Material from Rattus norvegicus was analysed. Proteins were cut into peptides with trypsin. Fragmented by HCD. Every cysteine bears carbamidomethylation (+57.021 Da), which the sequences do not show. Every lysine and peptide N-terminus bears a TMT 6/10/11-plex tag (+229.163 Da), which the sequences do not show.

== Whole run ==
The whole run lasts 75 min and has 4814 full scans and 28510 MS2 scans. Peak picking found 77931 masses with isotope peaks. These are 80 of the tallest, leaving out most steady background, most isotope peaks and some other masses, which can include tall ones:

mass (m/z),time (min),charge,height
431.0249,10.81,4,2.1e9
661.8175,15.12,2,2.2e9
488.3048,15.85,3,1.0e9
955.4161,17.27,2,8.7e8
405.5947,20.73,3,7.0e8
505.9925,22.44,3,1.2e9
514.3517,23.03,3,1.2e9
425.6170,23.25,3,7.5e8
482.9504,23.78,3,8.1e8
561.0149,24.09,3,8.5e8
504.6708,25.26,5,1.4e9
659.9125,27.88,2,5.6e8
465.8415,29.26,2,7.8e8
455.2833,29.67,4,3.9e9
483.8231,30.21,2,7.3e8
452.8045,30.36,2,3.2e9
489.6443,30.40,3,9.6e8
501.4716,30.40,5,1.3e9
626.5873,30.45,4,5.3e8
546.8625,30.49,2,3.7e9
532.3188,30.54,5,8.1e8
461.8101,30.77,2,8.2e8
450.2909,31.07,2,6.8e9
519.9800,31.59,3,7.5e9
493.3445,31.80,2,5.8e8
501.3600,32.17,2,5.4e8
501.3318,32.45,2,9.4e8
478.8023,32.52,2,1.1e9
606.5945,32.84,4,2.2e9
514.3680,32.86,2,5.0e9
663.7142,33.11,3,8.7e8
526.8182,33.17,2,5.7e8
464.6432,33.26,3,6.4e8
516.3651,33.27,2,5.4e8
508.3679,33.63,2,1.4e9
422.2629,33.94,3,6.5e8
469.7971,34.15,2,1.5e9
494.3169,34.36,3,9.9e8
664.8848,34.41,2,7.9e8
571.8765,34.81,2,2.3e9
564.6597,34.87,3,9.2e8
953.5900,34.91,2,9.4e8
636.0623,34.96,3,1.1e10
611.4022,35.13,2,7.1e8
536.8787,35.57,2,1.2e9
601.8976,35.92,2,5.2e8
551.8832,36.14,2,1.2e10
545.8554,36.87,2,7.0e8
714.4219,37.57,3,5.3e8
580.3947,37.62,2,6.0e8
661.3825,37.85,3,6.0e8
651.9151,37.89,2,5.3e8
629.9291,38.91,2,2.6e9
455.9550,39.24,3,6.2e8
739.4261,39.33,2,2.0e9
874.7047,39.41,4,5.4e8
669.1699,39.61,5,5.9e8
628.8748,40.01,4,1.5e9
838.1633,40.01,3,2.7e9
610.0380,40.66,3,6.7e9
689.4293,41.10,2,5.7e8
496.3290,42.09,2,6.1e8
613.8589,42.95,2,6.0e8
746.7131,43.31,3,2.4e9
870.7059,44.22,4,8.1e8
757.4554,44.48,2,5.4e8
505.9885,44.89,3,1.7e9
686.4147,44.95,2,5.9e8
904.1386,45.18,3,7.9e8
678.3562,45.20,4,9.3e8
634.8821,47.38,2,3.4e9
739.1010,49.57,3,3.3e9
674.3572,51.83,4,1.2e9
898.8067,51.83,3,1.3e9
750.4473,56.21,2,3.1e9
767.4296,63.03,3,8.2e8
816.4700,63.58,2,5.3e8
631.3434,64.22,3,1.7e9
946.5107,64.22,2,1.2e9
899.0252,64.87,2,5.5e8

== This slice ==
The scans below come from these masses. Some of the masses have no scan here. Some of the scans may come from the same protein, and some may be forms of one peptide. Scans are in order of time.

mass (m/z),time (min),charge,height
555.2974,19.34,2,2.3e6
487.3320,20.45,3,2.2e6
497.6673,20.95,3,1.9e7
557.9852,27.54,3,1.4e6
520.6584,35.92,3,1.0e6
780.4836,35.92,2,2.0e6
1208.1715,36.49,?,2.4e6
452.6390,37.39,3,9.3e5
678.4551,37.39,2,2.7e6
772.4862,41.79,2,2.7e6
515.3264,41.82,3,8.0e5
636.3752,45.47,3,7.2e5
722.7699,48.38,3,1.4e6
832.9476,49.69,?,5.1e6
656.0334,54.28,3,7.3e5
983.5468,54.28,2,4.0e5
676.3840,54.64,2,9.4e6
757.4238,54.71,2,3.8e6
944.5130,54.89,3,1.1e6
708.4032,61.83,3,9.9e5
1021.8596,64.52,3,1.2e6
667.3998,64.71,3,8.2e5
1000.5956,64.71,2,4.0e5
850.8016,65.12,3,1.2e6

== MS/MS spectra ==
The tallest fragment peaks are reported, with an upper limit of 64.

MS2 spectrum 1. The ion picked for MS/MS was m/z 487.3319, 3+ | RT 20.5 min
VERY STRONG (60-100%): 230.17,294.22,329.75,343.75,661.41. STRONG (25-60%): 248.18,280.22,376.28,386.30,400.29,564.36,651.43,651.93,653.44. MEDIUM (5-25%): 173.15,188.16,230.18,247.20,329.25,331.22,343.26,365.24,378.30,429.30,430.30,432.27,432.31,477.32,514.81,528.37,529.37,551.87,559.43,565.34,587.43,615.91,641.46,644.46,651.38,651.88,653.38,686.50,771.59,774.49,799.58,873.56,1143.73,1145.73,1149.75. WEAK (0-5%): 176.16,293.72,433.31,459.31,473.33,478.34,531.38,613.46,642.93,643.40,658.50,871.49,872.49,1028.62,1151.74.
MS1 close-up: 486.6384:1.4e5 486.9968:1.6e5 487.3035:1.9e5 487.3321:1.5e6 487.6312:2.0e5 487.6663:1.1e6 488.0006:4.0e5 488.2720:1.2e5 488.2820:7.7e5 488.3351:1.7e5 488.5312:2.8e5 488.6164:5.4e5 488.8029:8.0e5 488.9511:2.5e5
Proposed sequence: KVLPSTK (98%)
Source protein: Alsin (Als2, P0C5Y8)
Annotated peaks:
230.17 → cleaved tag
294.22 → b1++
343.75 → b2++
376.28 → y1
400.29 → b3++
459.31 → y2-H2O
477.32 → y2
559.43 → a1
564.36 → y3
587.43 → b1
643.40 → y4-H2O
658.50 → a2
661.41 → y4
686.50 → b2
771.59 → a3
774.49 → y5
799.58 → b3
873.56 → y6

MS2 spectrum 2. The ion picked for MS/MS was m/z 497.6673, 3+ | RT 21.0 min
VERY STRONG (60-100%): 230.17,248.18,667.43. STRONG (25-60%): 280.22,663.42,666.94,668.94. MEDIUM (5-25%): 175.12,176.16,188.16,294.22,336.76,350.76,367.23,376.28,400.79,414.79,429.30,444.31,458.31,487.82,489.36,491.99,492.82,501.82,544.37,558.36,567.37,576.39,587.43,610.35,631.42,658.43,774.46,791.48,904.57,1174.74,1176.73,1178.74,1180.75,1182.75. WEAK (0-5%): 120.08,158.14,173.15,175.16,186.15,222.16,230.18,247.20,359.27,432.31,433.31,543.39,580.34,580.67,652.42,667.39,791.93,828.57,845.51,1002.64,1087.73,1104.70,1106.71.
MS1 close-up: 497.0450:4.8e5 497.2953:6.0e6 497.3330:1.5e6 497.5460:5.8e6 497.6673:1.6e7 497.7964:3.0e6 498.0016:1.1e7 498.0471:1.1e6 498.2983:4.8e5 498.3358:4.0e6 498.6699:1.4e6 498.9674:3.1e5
Proposed sequence: KLQSSLK (99%)
Source protein: Transcription factor BTF3 (Btf3l4, A0ABK0LKW9)
Annotated peaks:
230.17 → cleaved tag
294.22 → b1++
350.76 → b2++
376.28 → y1
414.79 → b3++
458.31 → b4++
489.36 → y2
491.99 → prec-NH3+++
492.82 → b5-H2O++
501.82 → b5++
558.36 → b6++
576.39 → y3
587.43 → b1
663.42 → y4
774.46 → y5-NH3
791.48 → y5
828.57 → b3
904.57 → y6
1002.64 → b5

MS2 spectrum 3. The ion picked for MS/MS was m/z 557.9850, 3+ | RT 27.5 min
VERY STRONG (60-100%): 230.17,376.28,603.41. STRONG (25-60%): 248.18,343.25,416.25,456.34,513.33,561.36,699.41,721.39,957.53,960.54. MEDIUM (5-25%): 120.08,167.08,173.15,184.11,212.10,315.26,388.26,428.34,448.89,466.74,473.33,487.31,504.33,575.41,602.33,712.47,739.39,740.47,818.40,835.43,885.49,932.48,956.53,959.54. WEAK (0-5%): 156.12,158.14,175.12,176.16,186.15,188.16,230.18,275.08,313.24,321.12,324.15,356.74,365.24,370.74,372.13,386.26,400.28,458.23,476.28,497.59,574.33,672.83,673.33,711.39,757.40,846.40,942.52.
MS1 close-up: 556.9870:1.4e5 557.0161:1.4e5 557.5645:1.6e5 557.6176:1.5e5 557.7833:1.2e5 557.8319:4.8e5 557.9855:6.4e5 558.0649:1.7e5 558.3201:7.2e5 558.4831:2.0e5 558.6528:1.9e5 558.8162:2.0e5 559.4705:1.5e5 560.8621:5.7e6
Proposed sequence: LLFHPNCGQK (99%)
Source protein: Neuralized-like protein 4 (Neurl4, D4A198)
Annotated peaks:
120.08 → immonium F
184.11 → int. PN-CO
212.10 → int. PN
230.17 → cleaved tag
275.08 → int. NC
315.26 → a1
343.25 → b1
370.74 → b4++
372.13 → int. PNC
376.28 → y1
428.34 → a2
456.34 → b2
458.23 → y6-NH3++
466.74 → y6++
476.28 → b6++
487.31 → y2-NH3
504.33 → y2
561.36 → y3
575.41 → a3
603.41 → b3
712.47 → a4
721.39 → y4
740.47 → b4
818.40 → y5-NH3
835.43 → y5
932.48 → y6

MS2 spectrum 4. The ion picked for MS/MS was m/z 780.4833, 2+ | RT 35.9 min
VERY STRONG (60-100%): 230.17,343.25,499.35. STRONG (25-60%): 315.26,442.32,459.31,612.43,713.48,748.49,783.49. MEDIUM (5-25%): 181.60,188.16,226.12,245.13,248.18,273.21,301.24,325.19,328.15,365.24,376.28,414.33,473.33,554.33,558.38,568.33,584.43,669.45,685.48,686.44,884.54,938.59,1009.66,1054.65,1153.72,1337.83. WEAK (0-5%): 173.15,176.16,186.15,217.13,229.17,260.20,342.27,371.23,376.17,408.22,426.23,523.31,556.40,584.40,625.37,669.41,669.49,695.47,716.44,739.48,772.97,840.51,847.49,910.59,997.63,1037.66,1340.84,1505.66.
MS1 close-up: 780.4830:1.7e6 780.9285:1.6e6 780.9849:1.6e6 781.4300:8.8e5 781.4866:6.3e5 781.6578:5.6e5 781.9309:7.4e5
Proposed sequence: LVGITPQVM[Oxidation]K (99%)
Source protein: VPS8 subunit of CORVET complex (Vps8, A0A8I5XWN5)
Annotated peaks:
230.17 → cleaved tag
315.26 → a1
325.19 → int. PQV
343.25 → b1
371.23 → int. VGIT
376.28 → y1
414.33 → a2
426.23 → int. TPQV
442.32 → b2
459.31 → y2-CH4SO
499.35 → b3
523.31 → y2
558.38 → y3-CH4SO
584.43 → a4
612.43 → b4
685.48 → a5
686.44 → y4-CH4SO
695.47 → b5-H2O
713.48 → b5
748.49 → prec-CH4SO++
783.49 → y5-CH4SO
847.49 → y5
884.54 → y6-CH4SO
910.59 → a7
938.59 → b7
997.63 → y7-CH4SO
1009.66 → a8
1037.66 → b8
1054.65 → y8-CH4SO
1153.72 → y9-CH4SO

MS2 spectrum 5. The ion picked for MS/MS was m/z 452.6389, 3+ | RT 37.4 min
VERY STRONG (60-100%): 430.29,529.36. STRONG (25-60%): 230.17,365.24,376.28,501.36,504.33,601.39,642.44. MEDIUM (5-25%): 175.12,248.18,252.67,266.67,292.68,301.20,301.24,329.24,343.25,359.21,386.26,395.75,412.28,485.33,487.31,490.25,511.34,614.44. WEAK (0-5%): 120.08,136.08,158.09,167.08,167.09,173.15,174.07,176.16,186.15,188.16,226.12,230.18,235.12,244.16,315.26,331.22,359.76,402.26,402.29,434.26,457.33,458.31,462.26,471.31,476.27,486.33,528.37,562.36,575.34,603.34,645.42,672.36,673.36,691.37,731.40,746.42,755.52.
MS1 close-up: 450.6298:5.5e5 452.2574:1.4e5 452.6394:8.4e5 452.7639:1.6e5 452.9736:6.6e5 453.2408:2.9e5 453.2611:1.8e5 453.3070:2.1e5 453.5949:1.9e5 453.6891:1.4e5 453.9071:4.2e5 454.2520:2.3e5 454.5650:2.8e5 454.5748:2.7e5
Proposed sequence: VTVILPQK (99%)
Source protein: Reelin (Reln, P58751)
Annotated peaks:
226.12 → int. PQ
230.17 → cleaved tag
244.16 → y2-NH3++
252.67 → y2++
292.68 → y3-NH3++
301.20 → y3++
301.24 → a1
329.24 → b1
376.28 → y1
402.29 → a2
412.28 → b2-H2O
430.29 → b2
486.33 → y2-H2O
487.31 → y2-NH3
501.36 → a3
504.33 → y2
511.34 → b3-H2O
529.36 → b3
601.39 → y3
614.44 → a4
642.44 → b4
755.52 → b5

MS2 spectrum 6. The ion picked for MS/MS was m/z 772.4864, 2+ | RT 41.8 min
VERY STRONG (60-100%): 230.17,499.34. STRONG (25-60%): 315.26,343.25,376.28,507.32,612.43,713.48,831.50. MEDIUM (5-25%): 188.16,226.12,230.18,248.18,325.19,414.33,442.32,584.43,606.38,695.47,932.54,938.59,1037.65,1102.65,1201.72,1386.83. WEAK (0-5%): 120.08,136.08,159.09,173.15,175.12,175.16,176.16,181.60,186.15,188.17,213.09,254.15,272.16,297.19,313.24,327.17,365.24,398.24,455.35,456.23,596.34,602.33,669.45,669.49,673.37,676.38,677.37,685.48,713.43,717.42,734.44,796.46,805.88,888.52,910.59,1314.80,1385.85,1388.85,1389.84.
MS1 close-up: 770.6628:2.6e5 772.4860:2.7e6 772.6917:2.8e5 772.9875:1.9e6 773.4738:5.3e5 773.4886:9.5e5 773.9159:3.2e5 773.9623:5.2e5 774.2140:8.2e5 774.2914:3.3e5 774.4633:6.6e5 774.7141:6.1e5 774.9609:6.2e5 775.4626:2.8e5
Against scan 4, the neutral mass is about 15.99 Da lighter. The peaks in common include scan 4's b1, b2, b3, b4, b5, b7, b8 and y1. Shifted by that mass: that scan's y2 to 507.32, y5 to 831.50.
Proposed sequence: LVGITPQVMK (99%)
Source protein: VPS8 subunit of CORVET complex (Vps8, A0A8I5XWN5)
Annotated peaks:
226.12 → int. PQ
230.17 → cleaved tag
254.15 → int. GIT-H2O
272.16 → int. GIT
315.26 → a1
325.19 → int. PQV
327.17 → int. TPQ
343.25 → b1
376.28 → y1
414.33 → a2
442.32 → b2
456.23 → int. PQVM
499.34 → b3
507.32 → y2
584.43 → a4
606.38 → y3
612.43 → b4
685.48 → a5
695.47 → b5-H2O
713.48 → b5
717.42 → y4-NH3
734.44 → y4
831.50 → y5
910.59 → a7
932.54 → y6
938.59 → b7
1037.65 → b8
1102.65 → y8
1201.72 → y9

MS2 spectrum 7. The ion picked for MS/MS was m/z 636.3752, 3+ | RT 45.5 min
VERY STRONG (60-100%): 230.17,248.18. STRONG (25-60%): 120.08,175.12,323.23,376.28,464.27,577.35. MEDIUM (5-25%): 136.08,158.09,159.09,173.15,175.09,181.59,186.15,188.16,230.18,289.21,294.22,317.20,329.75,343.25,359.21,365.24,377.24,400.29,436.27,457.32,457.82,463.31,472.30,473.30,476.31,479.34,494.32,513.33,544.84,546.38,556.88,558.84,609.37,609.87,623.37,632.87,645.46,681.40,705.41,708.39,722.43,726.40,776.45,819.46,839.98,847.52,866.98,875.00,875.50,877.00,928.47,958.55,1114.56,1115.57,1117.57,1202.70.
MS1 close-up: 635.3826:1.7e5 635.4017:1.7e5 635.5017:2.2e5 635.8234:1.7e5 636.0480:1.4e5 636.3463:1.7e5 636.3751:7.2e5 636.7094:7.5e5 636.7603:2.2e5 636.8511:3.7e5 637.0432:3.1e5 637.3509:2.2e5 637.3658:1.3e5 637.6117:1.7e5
Proposed sequence: SFLQNLQSDLKR (99%)
Source protein: Sterile alpha motif domain containing 9 like (Samd9l, A0A8I6AKY8)
Annotated peaks:
120.08 → immonium F
158.09 → y1-NH3
175.12 → y1
230.17 → cleaved tag
289.21 → a1
317.20 → b1
323.23 → y3++
436.27 → a2
464.27 → b2
544.84 → y7++
577.35 → b3
645.46 → y3
705.41 → b4
722.43 → y10++
819.46 → b5
847.52 → y5
958.55 → y6-NH3
1202.70 → y8

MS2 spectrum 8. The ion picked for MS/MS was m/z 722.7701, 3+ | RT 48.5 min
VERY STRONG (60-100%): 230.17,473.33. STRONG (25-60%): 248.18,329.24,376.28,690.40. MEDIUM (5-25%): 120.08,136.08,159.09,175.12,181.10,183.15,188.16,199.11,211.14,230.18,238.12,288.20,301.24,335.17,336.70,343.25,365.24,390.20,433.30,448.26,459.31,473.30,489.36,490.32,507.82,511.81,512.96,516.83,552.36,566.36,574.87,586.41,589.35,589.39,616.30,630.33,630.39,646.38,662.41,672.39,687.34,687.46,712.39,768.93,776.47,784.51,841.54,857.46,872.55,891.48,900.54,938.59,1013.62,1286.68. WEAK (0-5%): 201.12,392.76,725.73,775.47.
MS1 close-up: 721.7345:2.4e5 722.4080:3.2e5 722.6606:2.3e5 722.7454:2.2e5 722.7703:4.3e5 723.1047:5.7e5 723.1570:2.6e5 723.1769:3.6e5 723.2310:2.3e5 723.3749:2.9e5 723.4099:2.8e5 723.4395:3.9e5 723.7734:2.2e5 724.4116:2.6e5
Proposed sequence: VPYTPLLSQPGPTLPK (99%)
Source protein: Netrin receptor DCC (Dcc, Q63155)
Annotated peaks:
136.08 → immonium Y
230.17 → cleaved tag
301.24 → a1
329.24 → b1
376.28 → y1
392.76 → y5++
473.33 → y2
586.41 → y3
589.35 → b3
662.41 → a4
672.39 → b4-H2O
687.46 → y4
690.40 → b4
784.51 → y5
841.54 → y6
872.55 → a6
900.54 → b6
938.59 → y7
1013.62 → b7

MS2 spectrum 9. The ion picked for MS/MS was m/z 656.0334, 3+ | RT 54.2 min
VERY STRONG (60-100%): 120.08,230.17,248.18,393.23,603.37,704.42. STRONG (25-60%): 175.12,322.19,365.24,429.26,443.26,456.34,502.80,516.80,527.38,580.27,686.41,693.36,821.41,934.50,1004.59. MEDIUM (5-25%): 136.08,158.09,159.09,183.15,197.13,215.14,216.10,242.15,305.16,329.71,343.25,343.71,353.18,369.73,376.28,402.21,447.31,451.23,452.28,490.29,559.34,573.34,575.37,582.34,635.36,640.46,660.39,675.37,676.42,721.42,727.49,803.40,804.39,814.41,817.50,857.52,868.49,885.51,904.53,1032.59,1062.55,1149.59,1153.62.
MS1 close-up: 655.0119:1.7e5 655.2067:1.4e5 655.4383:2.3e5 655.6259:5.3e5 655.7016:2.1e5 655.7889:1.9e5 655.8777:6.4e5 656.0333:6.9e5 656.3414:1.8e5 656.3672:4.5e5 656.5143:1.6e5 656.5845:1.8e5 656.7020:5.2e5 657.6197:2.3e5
Proposed sequence: YPLTISQLQIEEFR (99%)
Source protein: Carbonic anhydrase-related protein (Ca8, Q5PPN4)
Annotated peaks:
120.08 → immonium F
136.08 → immonium Y
158.09 → y1-NH3
175.12 → y1
197.13 → int. LT-H2O
215.14 → int. LT
216.10 → int. SQ
230.17 → cleaved tag
242.15 → int. QL
305.16 → y2-NH3
322.19 → y2
365.24 → a1
393.23 → b1
402.21 → y6-H2O++
451.23 → y3
490.29 → b2
575.37 → a3
580.27 → y4
603.37 → b3
676.42 → a4
686.41 → b4-H2O
693.36 → y5
704.42 → b4
803.40 → y6-H2O
804.39 → y6-NH3
817.50 → b5
821.41 → y6
904.53 → b6
934.50 → y7
1032.59 → b7
1062.55 → y8
1149.59 → y9

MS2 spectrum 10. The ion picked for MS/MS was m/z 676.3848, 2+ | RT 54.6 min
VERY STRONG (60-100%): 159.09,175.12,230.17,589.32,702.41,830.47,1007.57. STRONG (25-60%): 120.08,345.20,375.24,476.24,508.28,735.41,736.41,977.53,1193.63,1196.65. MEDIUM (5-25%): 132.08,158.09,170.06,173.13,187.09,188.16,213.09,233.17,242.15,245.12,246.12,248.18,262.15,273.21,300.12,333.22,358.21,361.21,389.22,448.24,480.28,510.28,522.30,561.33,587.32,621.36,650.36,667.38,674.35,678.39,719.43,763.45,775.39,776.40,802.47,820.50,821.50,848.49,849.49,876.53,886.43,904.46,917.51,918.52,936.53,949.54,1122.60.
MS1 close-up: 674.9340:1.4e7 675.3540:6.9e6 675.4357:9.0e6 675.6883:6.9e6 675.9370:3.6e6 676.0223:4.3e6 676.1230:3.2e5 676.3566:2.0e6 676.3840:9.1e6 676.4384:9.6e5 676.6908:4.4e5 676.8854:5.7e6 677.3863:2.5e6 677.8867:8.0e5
Proposed sequence: DMILQFISR (99%)
Source protein: Dynamin-2 (Dnm2, P39052)
Annotated peaks:
120.08 → immonium F
158.09 → y1-NH3
175.12 → y1
230.17 → cleaved tag
242.15 → int. LQ
245.12 → y2-NH3
262.15 → y2
345.20 → b1
358.21 → y3-NH3
375.24 → y3
389.22 → int. LQF
448.24 → a2
476.24 → b2
522.30 → y4
561.33 → a3
589.32 → b3
650.36 → y5
667.38 → prec-H2O++
702.41 → b4
763.45 → y6
802.47 → a5
830.47 → b5
876.53 → y7
949.54 → a6
977.53 → b6
1007.57 → y8

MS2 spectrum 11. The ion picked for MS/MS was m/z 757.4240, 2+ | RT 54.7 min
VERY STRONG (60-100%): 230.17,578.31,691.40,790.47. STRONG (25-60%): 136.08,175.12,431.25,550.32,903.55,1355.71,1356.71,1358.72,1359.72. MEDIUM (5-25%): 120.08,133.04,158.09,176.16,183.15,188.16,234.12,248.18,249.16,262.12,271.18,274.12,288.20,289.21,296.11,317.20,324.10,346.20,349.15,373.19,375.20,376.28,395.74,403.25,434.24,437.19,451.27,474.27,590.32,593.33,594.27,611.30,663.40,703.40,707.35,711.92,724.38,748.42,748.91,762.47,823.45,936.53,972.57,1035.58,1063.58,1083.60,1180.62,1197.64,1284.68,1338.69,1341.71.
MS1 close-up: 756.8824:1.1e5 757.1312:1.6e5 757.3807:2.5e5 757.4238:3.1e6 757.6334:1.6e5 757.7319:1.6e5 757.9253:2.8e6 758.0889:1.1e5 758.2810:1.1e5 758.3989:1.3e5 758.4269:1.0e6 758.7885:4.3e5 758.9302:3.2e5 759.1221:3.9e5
Proposed sequence: SNFLVLCYLR (99%)
Source protein: Prolyl endopeptidase (Prep, O70196)
Annotated peaks:
120.08 → immonium F
133.04 → immonium C(cam)
136.08 → immonium Y
158.09 → y1-NH3
175.12 → y1
230.17 → cleaved tag
234.12 → int. NF-CO
262.12 → int. NF
271.18 → y2-NH3
274.12 → int. LC
288.20 → y2
289.21 → a1
296.11 → int. CY-CO
317.20 → b1
324.10 → int. CY
373.19 → int. VLC
375.20 → int. NFL
403.25 → a2
431.25 → b2
434.24 → y3-NH3
437.19 → int. LCY
451.27 → y3
474.27 → int. NFLV
550.32 → a3
578.31 → b3
594.27 → y4-NH3
611.30 → y4
663.40 → a4
691.40 → b4
707.35 → y5-NH3
724.38 → y5
748.42 → prec-H2O++
748.91 → prec-NH3++
762.47 → a5
790.47 → b5
823.45 → y6
903.55 → b6
936.53 → y7
1035.58 → a7
1063.58 → b7
1083.60 → y8
1180.62 → y9-NH3
1197.64 → y9

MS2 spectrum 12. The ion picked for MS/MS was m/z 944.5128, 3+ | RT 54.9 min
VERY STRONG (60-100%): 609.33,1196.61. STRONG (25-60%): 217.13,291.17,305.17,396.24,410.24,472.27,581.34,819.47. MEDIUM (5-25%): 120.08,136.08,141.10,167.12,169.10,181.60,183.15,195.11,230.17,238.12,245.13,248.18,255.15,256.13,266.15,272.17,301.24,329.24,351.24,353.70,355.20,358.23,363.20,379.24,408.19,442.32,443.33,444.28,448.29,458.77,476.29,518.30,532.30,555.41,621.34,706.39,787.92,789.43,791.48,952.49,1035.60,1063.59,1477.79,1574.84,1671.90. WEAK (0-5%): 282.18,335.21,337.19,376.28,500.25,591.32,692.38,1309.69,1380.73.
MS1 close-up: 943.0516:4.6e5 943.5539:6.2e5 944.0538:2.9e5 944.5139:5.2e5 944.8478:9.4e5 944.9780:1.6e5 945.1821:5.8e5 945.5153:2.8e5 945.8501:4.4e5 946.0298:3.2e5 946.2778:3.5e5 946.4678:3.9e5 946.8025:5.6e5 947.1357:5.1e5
Proposed sequence: QNHPLPFPPPPALPFYPASVYPR (99%)
Source protein: Family with sequence similarity 120 member A (Fam120a, D4AB03)
Annotated peaks:
120.08 → immonium F
136.08 → immonium Y
141.10 → int. PA-CO
167.12 → int. PP-CO
169.10 → int. PA
195.11 → int. PP
217.13 → int. PF-CO
230.17 → cleaved tag
238.12 → int. PAS-H2O
245.13 → int. PF
255.15 → y2-NH3
256.13 → int. PAS
266.15 → int. PPA
272.17 → y2
282.18 → int. PAL
305.17 → b3++
353.70 → b4++
355.20 → int. PASV
358.23 → b1
363.20 → int. PPPA
379.24 → int. PPAL
408.19 → int. PFY
410.24 → b5++
444.28 → a2
458.77 → b6++
472.27 → b2
476.29 → int. PPPAL
532.30 → b7++
581.34 → a3
591.32 → b3-H2O
609.33 → b3
621.34 → y5
692.38 → y6
706.39 → b4
787.92 → y14++
789.43 → y7
791.48 → a5
819.47 → b5
952.49 → y8
1035.60 → a7
1063.59 → b7
1196.61 → y10
1309.69 → y11
1380.73 → y12
1477.79 → y13
1574.84 → y14
1671.90 → y15

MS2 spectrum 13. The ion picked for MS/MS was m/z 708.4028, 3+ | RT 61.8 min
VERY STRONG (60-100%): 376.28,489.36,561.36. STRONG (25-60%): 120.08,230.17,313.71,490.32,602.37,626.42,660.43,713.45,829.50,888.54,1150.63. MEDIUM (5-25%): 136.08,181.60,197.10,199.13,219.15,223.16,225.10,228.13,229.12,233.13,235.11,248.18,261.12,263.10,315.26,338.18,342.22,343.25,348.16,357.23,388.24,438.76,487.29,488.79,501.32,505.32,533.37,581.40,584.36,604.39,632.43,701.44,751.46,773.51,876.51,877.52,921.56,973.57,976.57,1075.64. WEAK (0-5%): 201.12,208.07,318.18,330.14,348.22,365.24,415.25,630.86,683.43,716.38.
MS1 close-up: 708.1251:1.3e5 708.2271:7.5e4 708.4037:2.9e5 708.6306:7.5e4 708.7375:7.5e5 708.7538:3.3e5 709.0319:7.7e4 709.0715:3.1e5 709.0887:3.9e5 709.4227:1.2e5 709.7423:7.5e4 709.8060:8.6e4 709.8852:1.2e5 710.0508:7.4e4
Proposed sequence: LFAVLDFDPYSHIK (99%)
Source protein: Sterile alpha motif domain containing 9 like (Samd9l, A0A8I6AKY8)
Annotated peaks:
120.08 → immonium F
136.08 → immonium Y
197.10 → int. SH-CO
201.12 → int. LD-CO
225.10 → int. SH
229.12 → int. LD
230.17 → cleaved tag
233.13 → int. PY-CO
235.11 → int. DF-CO
261.12 → int. PY
263.10 → int. DF
313.71 → y3++
315.26 → a1
318.18 → int. FAV
330.14 → int. PYS-H2O
338.18 → int. SHI
343.25 → b1
348.16 → int. PYS
348.22 → y4-H2O++
357.23 → y4++
376.28 → y1
438.76 → y5++
487.29 → y6++
489.36 → y2
490.32 → b2
533.37 → a3
561.36 → b3
626.42 → y3
632.43 → a4
660.43 → b4
713.45 → y4
773.51 → b5
876.51 → y5
877.52 → y5 isotope
888.54 → b6
973.57 → y6
1150.63 → b8
Another precursor seems to contribute: SALTVQFVQGIFVEK [z=3] - b2 388.24, b3 501.32, y2 505.32, b4 602.37, y3 604.39, b5 701.44, y4 751.46, b6 829.50, y6 921.56, b7 976.57, b8 1075.64

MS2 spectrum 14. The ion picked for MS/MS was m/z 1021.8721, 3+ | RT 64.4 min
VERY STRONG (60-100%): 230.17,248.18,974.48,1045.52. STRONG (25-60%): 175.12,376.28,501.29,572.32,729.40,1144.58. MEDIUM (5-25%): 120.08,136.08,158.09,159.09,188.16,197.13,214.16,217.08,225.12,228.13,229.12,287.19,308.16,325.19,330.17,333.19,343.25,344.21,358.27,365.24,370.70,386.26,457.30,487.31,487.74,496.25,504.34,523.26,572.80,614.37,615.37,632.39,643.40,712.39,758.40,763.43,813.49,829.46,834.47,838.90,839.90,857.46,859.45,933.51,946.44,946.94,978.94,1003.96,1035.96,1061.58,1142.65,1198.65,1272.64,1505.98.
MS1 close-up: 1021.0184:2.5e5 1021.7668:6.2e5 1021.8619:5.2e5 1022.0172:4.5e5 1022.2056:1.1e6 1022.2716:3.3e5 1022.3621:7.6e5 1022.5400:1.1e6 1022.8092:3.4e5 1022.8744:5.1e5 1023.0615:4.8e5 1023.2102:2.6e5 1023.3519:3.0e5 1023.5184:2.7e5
Proposed sequence: NLDWTDAVQLTALVMSNQAMQQK (99%)
Source protein: Similar to human chromosome 19 open reading frame 12 (C1h19orf12, D3ZWS2)
Annotated peaks:
159.09 → immonium W
230.17 → cleaved tag
344.21 → b1
358.27 → y1-H2O
376.28 → y1
457.30 → b2
487.31 → y2-NH3
504.34 → y2
572.32 → b3
615.37 → y3-NH3
632.39 → y3
758.40 → b4
763.43 → y4
834.47 → y5
859.45 → b5
974.48 → b6
1045.52 → b7
1144.58 → b8
1272.64 → b9

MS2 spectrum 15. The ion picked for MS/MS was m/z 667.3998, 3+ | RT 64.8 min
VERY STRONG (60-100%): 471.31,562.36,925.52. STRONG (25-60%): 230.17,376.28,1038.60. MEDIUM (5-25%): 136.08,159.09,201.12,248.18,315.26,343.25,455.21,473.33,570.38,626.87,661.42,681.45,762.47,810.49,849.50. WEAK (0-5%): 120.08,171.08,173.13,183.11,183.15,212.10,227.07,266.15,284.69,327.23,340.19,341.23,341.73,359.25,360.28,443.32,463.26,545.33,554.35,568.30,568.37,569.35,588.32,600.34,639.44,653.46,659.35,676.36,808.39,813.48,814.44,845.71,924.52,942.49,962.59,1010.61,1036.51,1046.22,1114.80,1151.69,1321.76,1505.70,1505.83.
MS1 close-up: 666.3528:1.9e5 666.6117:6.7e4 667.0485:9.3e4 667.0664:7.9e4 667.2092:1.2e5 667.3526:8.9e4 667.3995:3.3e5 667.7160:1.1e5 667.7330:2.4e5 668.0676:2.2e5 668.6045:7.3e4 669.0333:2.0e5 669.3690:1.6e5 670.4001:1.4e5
Proposed sequence: IQPLEDIISTVWK (99%)
Source protein: Transcriptional regulator ATRX (Atrx, A0A8I6GFB1)
Annotated peaks:
159.09 → immonium W
173.13 → int. IS-CO
183.11 → int. IS-H2O
201.12 → int. IS
230.17 → cleaved tag
315.26 → a1
340.19 → int. PLE
343.25 → b1
359.25 → y1-NH3
376.28 → y1
443.32 → a2
455.21 → int. PLED
471.31 → b2
545.33 → y2-NH3
562.36 → y2
568.30 → int. PLEDI
568.37 → b3
653.46 → a4
661.42 → y3
681.45 → b4
762.47 → y4
810.49 → b5
849.50 → y5
925.52 → b6
962.59 → y6
1010.61 → a7
1038.60 → b7
1151.69 → b8
1321.76 → b10-H2O

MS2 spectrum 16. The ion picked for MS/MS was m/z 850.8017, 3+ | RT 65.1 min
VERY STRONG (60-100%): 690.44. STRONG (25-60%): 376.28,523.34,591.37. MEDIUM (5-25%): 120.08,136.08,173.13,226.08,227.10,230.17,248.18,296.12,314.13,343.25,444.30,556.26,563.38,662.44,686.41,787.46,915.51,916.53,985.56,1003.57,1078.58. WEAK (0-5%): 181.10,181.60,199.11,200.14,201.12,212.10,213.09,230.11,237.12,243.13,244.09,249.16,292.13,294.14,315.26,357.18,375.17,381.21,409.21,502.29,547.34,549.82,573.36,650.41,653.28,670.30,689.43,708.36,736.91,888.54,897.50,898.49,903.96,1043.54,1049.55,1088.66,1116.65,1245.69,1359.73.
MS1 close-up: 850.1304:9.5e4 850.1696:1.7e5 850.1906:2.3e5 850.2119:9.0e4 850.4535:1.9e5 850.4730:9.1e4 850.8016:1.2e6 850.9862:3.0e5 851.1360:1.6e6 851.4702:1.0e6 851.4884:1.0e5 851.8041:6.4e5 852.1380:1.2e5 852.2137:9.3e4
Proposed sequence: LTFVPESLENLYQTYFK (99%)
Source protein: Adenylate cyclase type 3 (Adcy3, P21932)
Annotated peaks:
120.08 → immonium F
136.08 → immonium Y
173.13 → int. SL-CO
199.11 → int. PE-CO
201.12 → int. SL
212.10 → int. QT-H2O
226.08 → int. EN-H2O
227.10 → int. PE
230.11 → int. QT
230.17 → cleaved tag
243.13 → int. LE
244.09 → int. EN
292.13 → int. YQ
296.12 → int. PES-H2O
314.13 → int. PES
315.26 → a1
343.25 → b1
357.18 → int. LEN
376.28 → y1
444.30 → b2
523.34 → y2
556.26 → int. PESLE
563.38 → a3
573.36 → b3-H2O
591.37 → b3
662.44 → a4
670.30 → int. PESLEN
686.41 → y3
690.44 → b4
787.46 → y4
888.54 → a6
897.50 → y5-H2O
898.49 → y5-NH3
915.51 → y5
916.53 → b6
985.56 → b7-H2O
1003.57 → b7
1078.58 → y6
1088.66 → a8
1116.65 → b8
1245.69 → b9
1359.73 → b10

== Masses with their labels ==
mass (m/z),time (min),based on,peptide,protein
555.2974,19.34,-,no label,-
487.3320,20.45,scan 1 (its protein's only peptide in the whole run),KVLPSTK,Als2 (rests on one peptide)
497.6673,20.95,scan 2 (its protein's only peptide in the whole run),KLQSSLK,Btf3l4 (rests on one peptide)
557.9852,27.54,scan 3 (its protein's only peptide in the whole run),LLFHPNCGQK,Neurl4 (rests on one peptide)
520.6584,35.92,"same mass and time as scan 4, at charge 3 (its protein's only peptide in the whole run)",LVGITPQVM[Oxidation]K,Vps8 (rests on one peptide)
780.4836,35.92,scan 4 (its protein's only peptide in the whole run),LVGITPQVM[Oxidation]K,Vps8 (rests on one peptide)
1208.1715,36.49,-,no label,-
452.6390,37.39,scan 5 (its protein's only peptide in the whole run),VTVILPQK,Reln (rests on one peptide)
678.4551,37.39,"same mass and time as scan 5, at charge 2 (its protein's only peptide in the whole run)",VTVILPQK,Reln (rests on one peptide)
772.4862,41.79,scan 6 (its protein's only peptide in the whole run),LVGITPQVMK,Vps8 (rests on one peptide)
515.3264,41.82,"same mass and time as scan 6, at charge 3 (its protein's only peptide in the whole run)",LVGITPQVMK,Vps8 (rests on one peptide)
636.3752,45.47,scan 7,SFLQNLQSDLKR,Samd9l
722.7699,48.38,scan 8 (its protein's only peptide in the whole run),VPYTPLLSQPGPTLPK,Dcc (rests on one peptide)
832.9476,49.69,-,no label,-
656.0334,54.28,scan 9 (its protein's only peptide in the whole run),YPLTISQLQIEEFR,Ca8 (rests on one peptide)
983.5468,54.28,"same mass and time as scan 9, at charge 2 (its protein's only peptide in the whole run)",YPLTISQLQIEEFR,Ca8 (rests on one peptide)
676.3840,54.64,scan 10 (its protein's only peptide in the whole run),DMILQFISR,Dnm2 (rests on one peptide)
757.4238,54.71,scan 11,SNFLVLCYLR,Prep
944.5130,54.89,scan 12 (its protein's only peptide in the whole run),QNHPLPFPPPPALPFYPASVYPR,Fam120a (rests on one peptide)
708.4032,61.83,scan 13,LFAVLDFDPYSHIK,Samd9l
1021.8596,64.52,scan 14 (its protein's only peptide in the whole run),NLDWTDAVQLTALVMSNQAMQQK,C1h19orf12 (rests on one peptide)
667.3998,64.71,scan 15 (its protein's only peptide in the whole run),IQPLEDIISTVWK,Atrx (rests on one peptide)
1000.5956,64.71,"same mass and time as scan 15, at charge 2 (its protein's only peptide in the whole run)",IQPLEDIISTVWK,Atrx (rests on one peptide)
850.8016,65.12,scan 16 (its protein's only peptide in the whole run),LTFVPESLENLYQTYFK,Adcy3 (rests on one peptide)

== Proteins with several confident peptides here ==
- Scans 7 and 13: 2 peptides of Sterile alpha motif domain containing 9 like (Samd9l, A0A8I6AKY8). These scans cover residues 434-447 and 1245-1256 of its 1574 residues.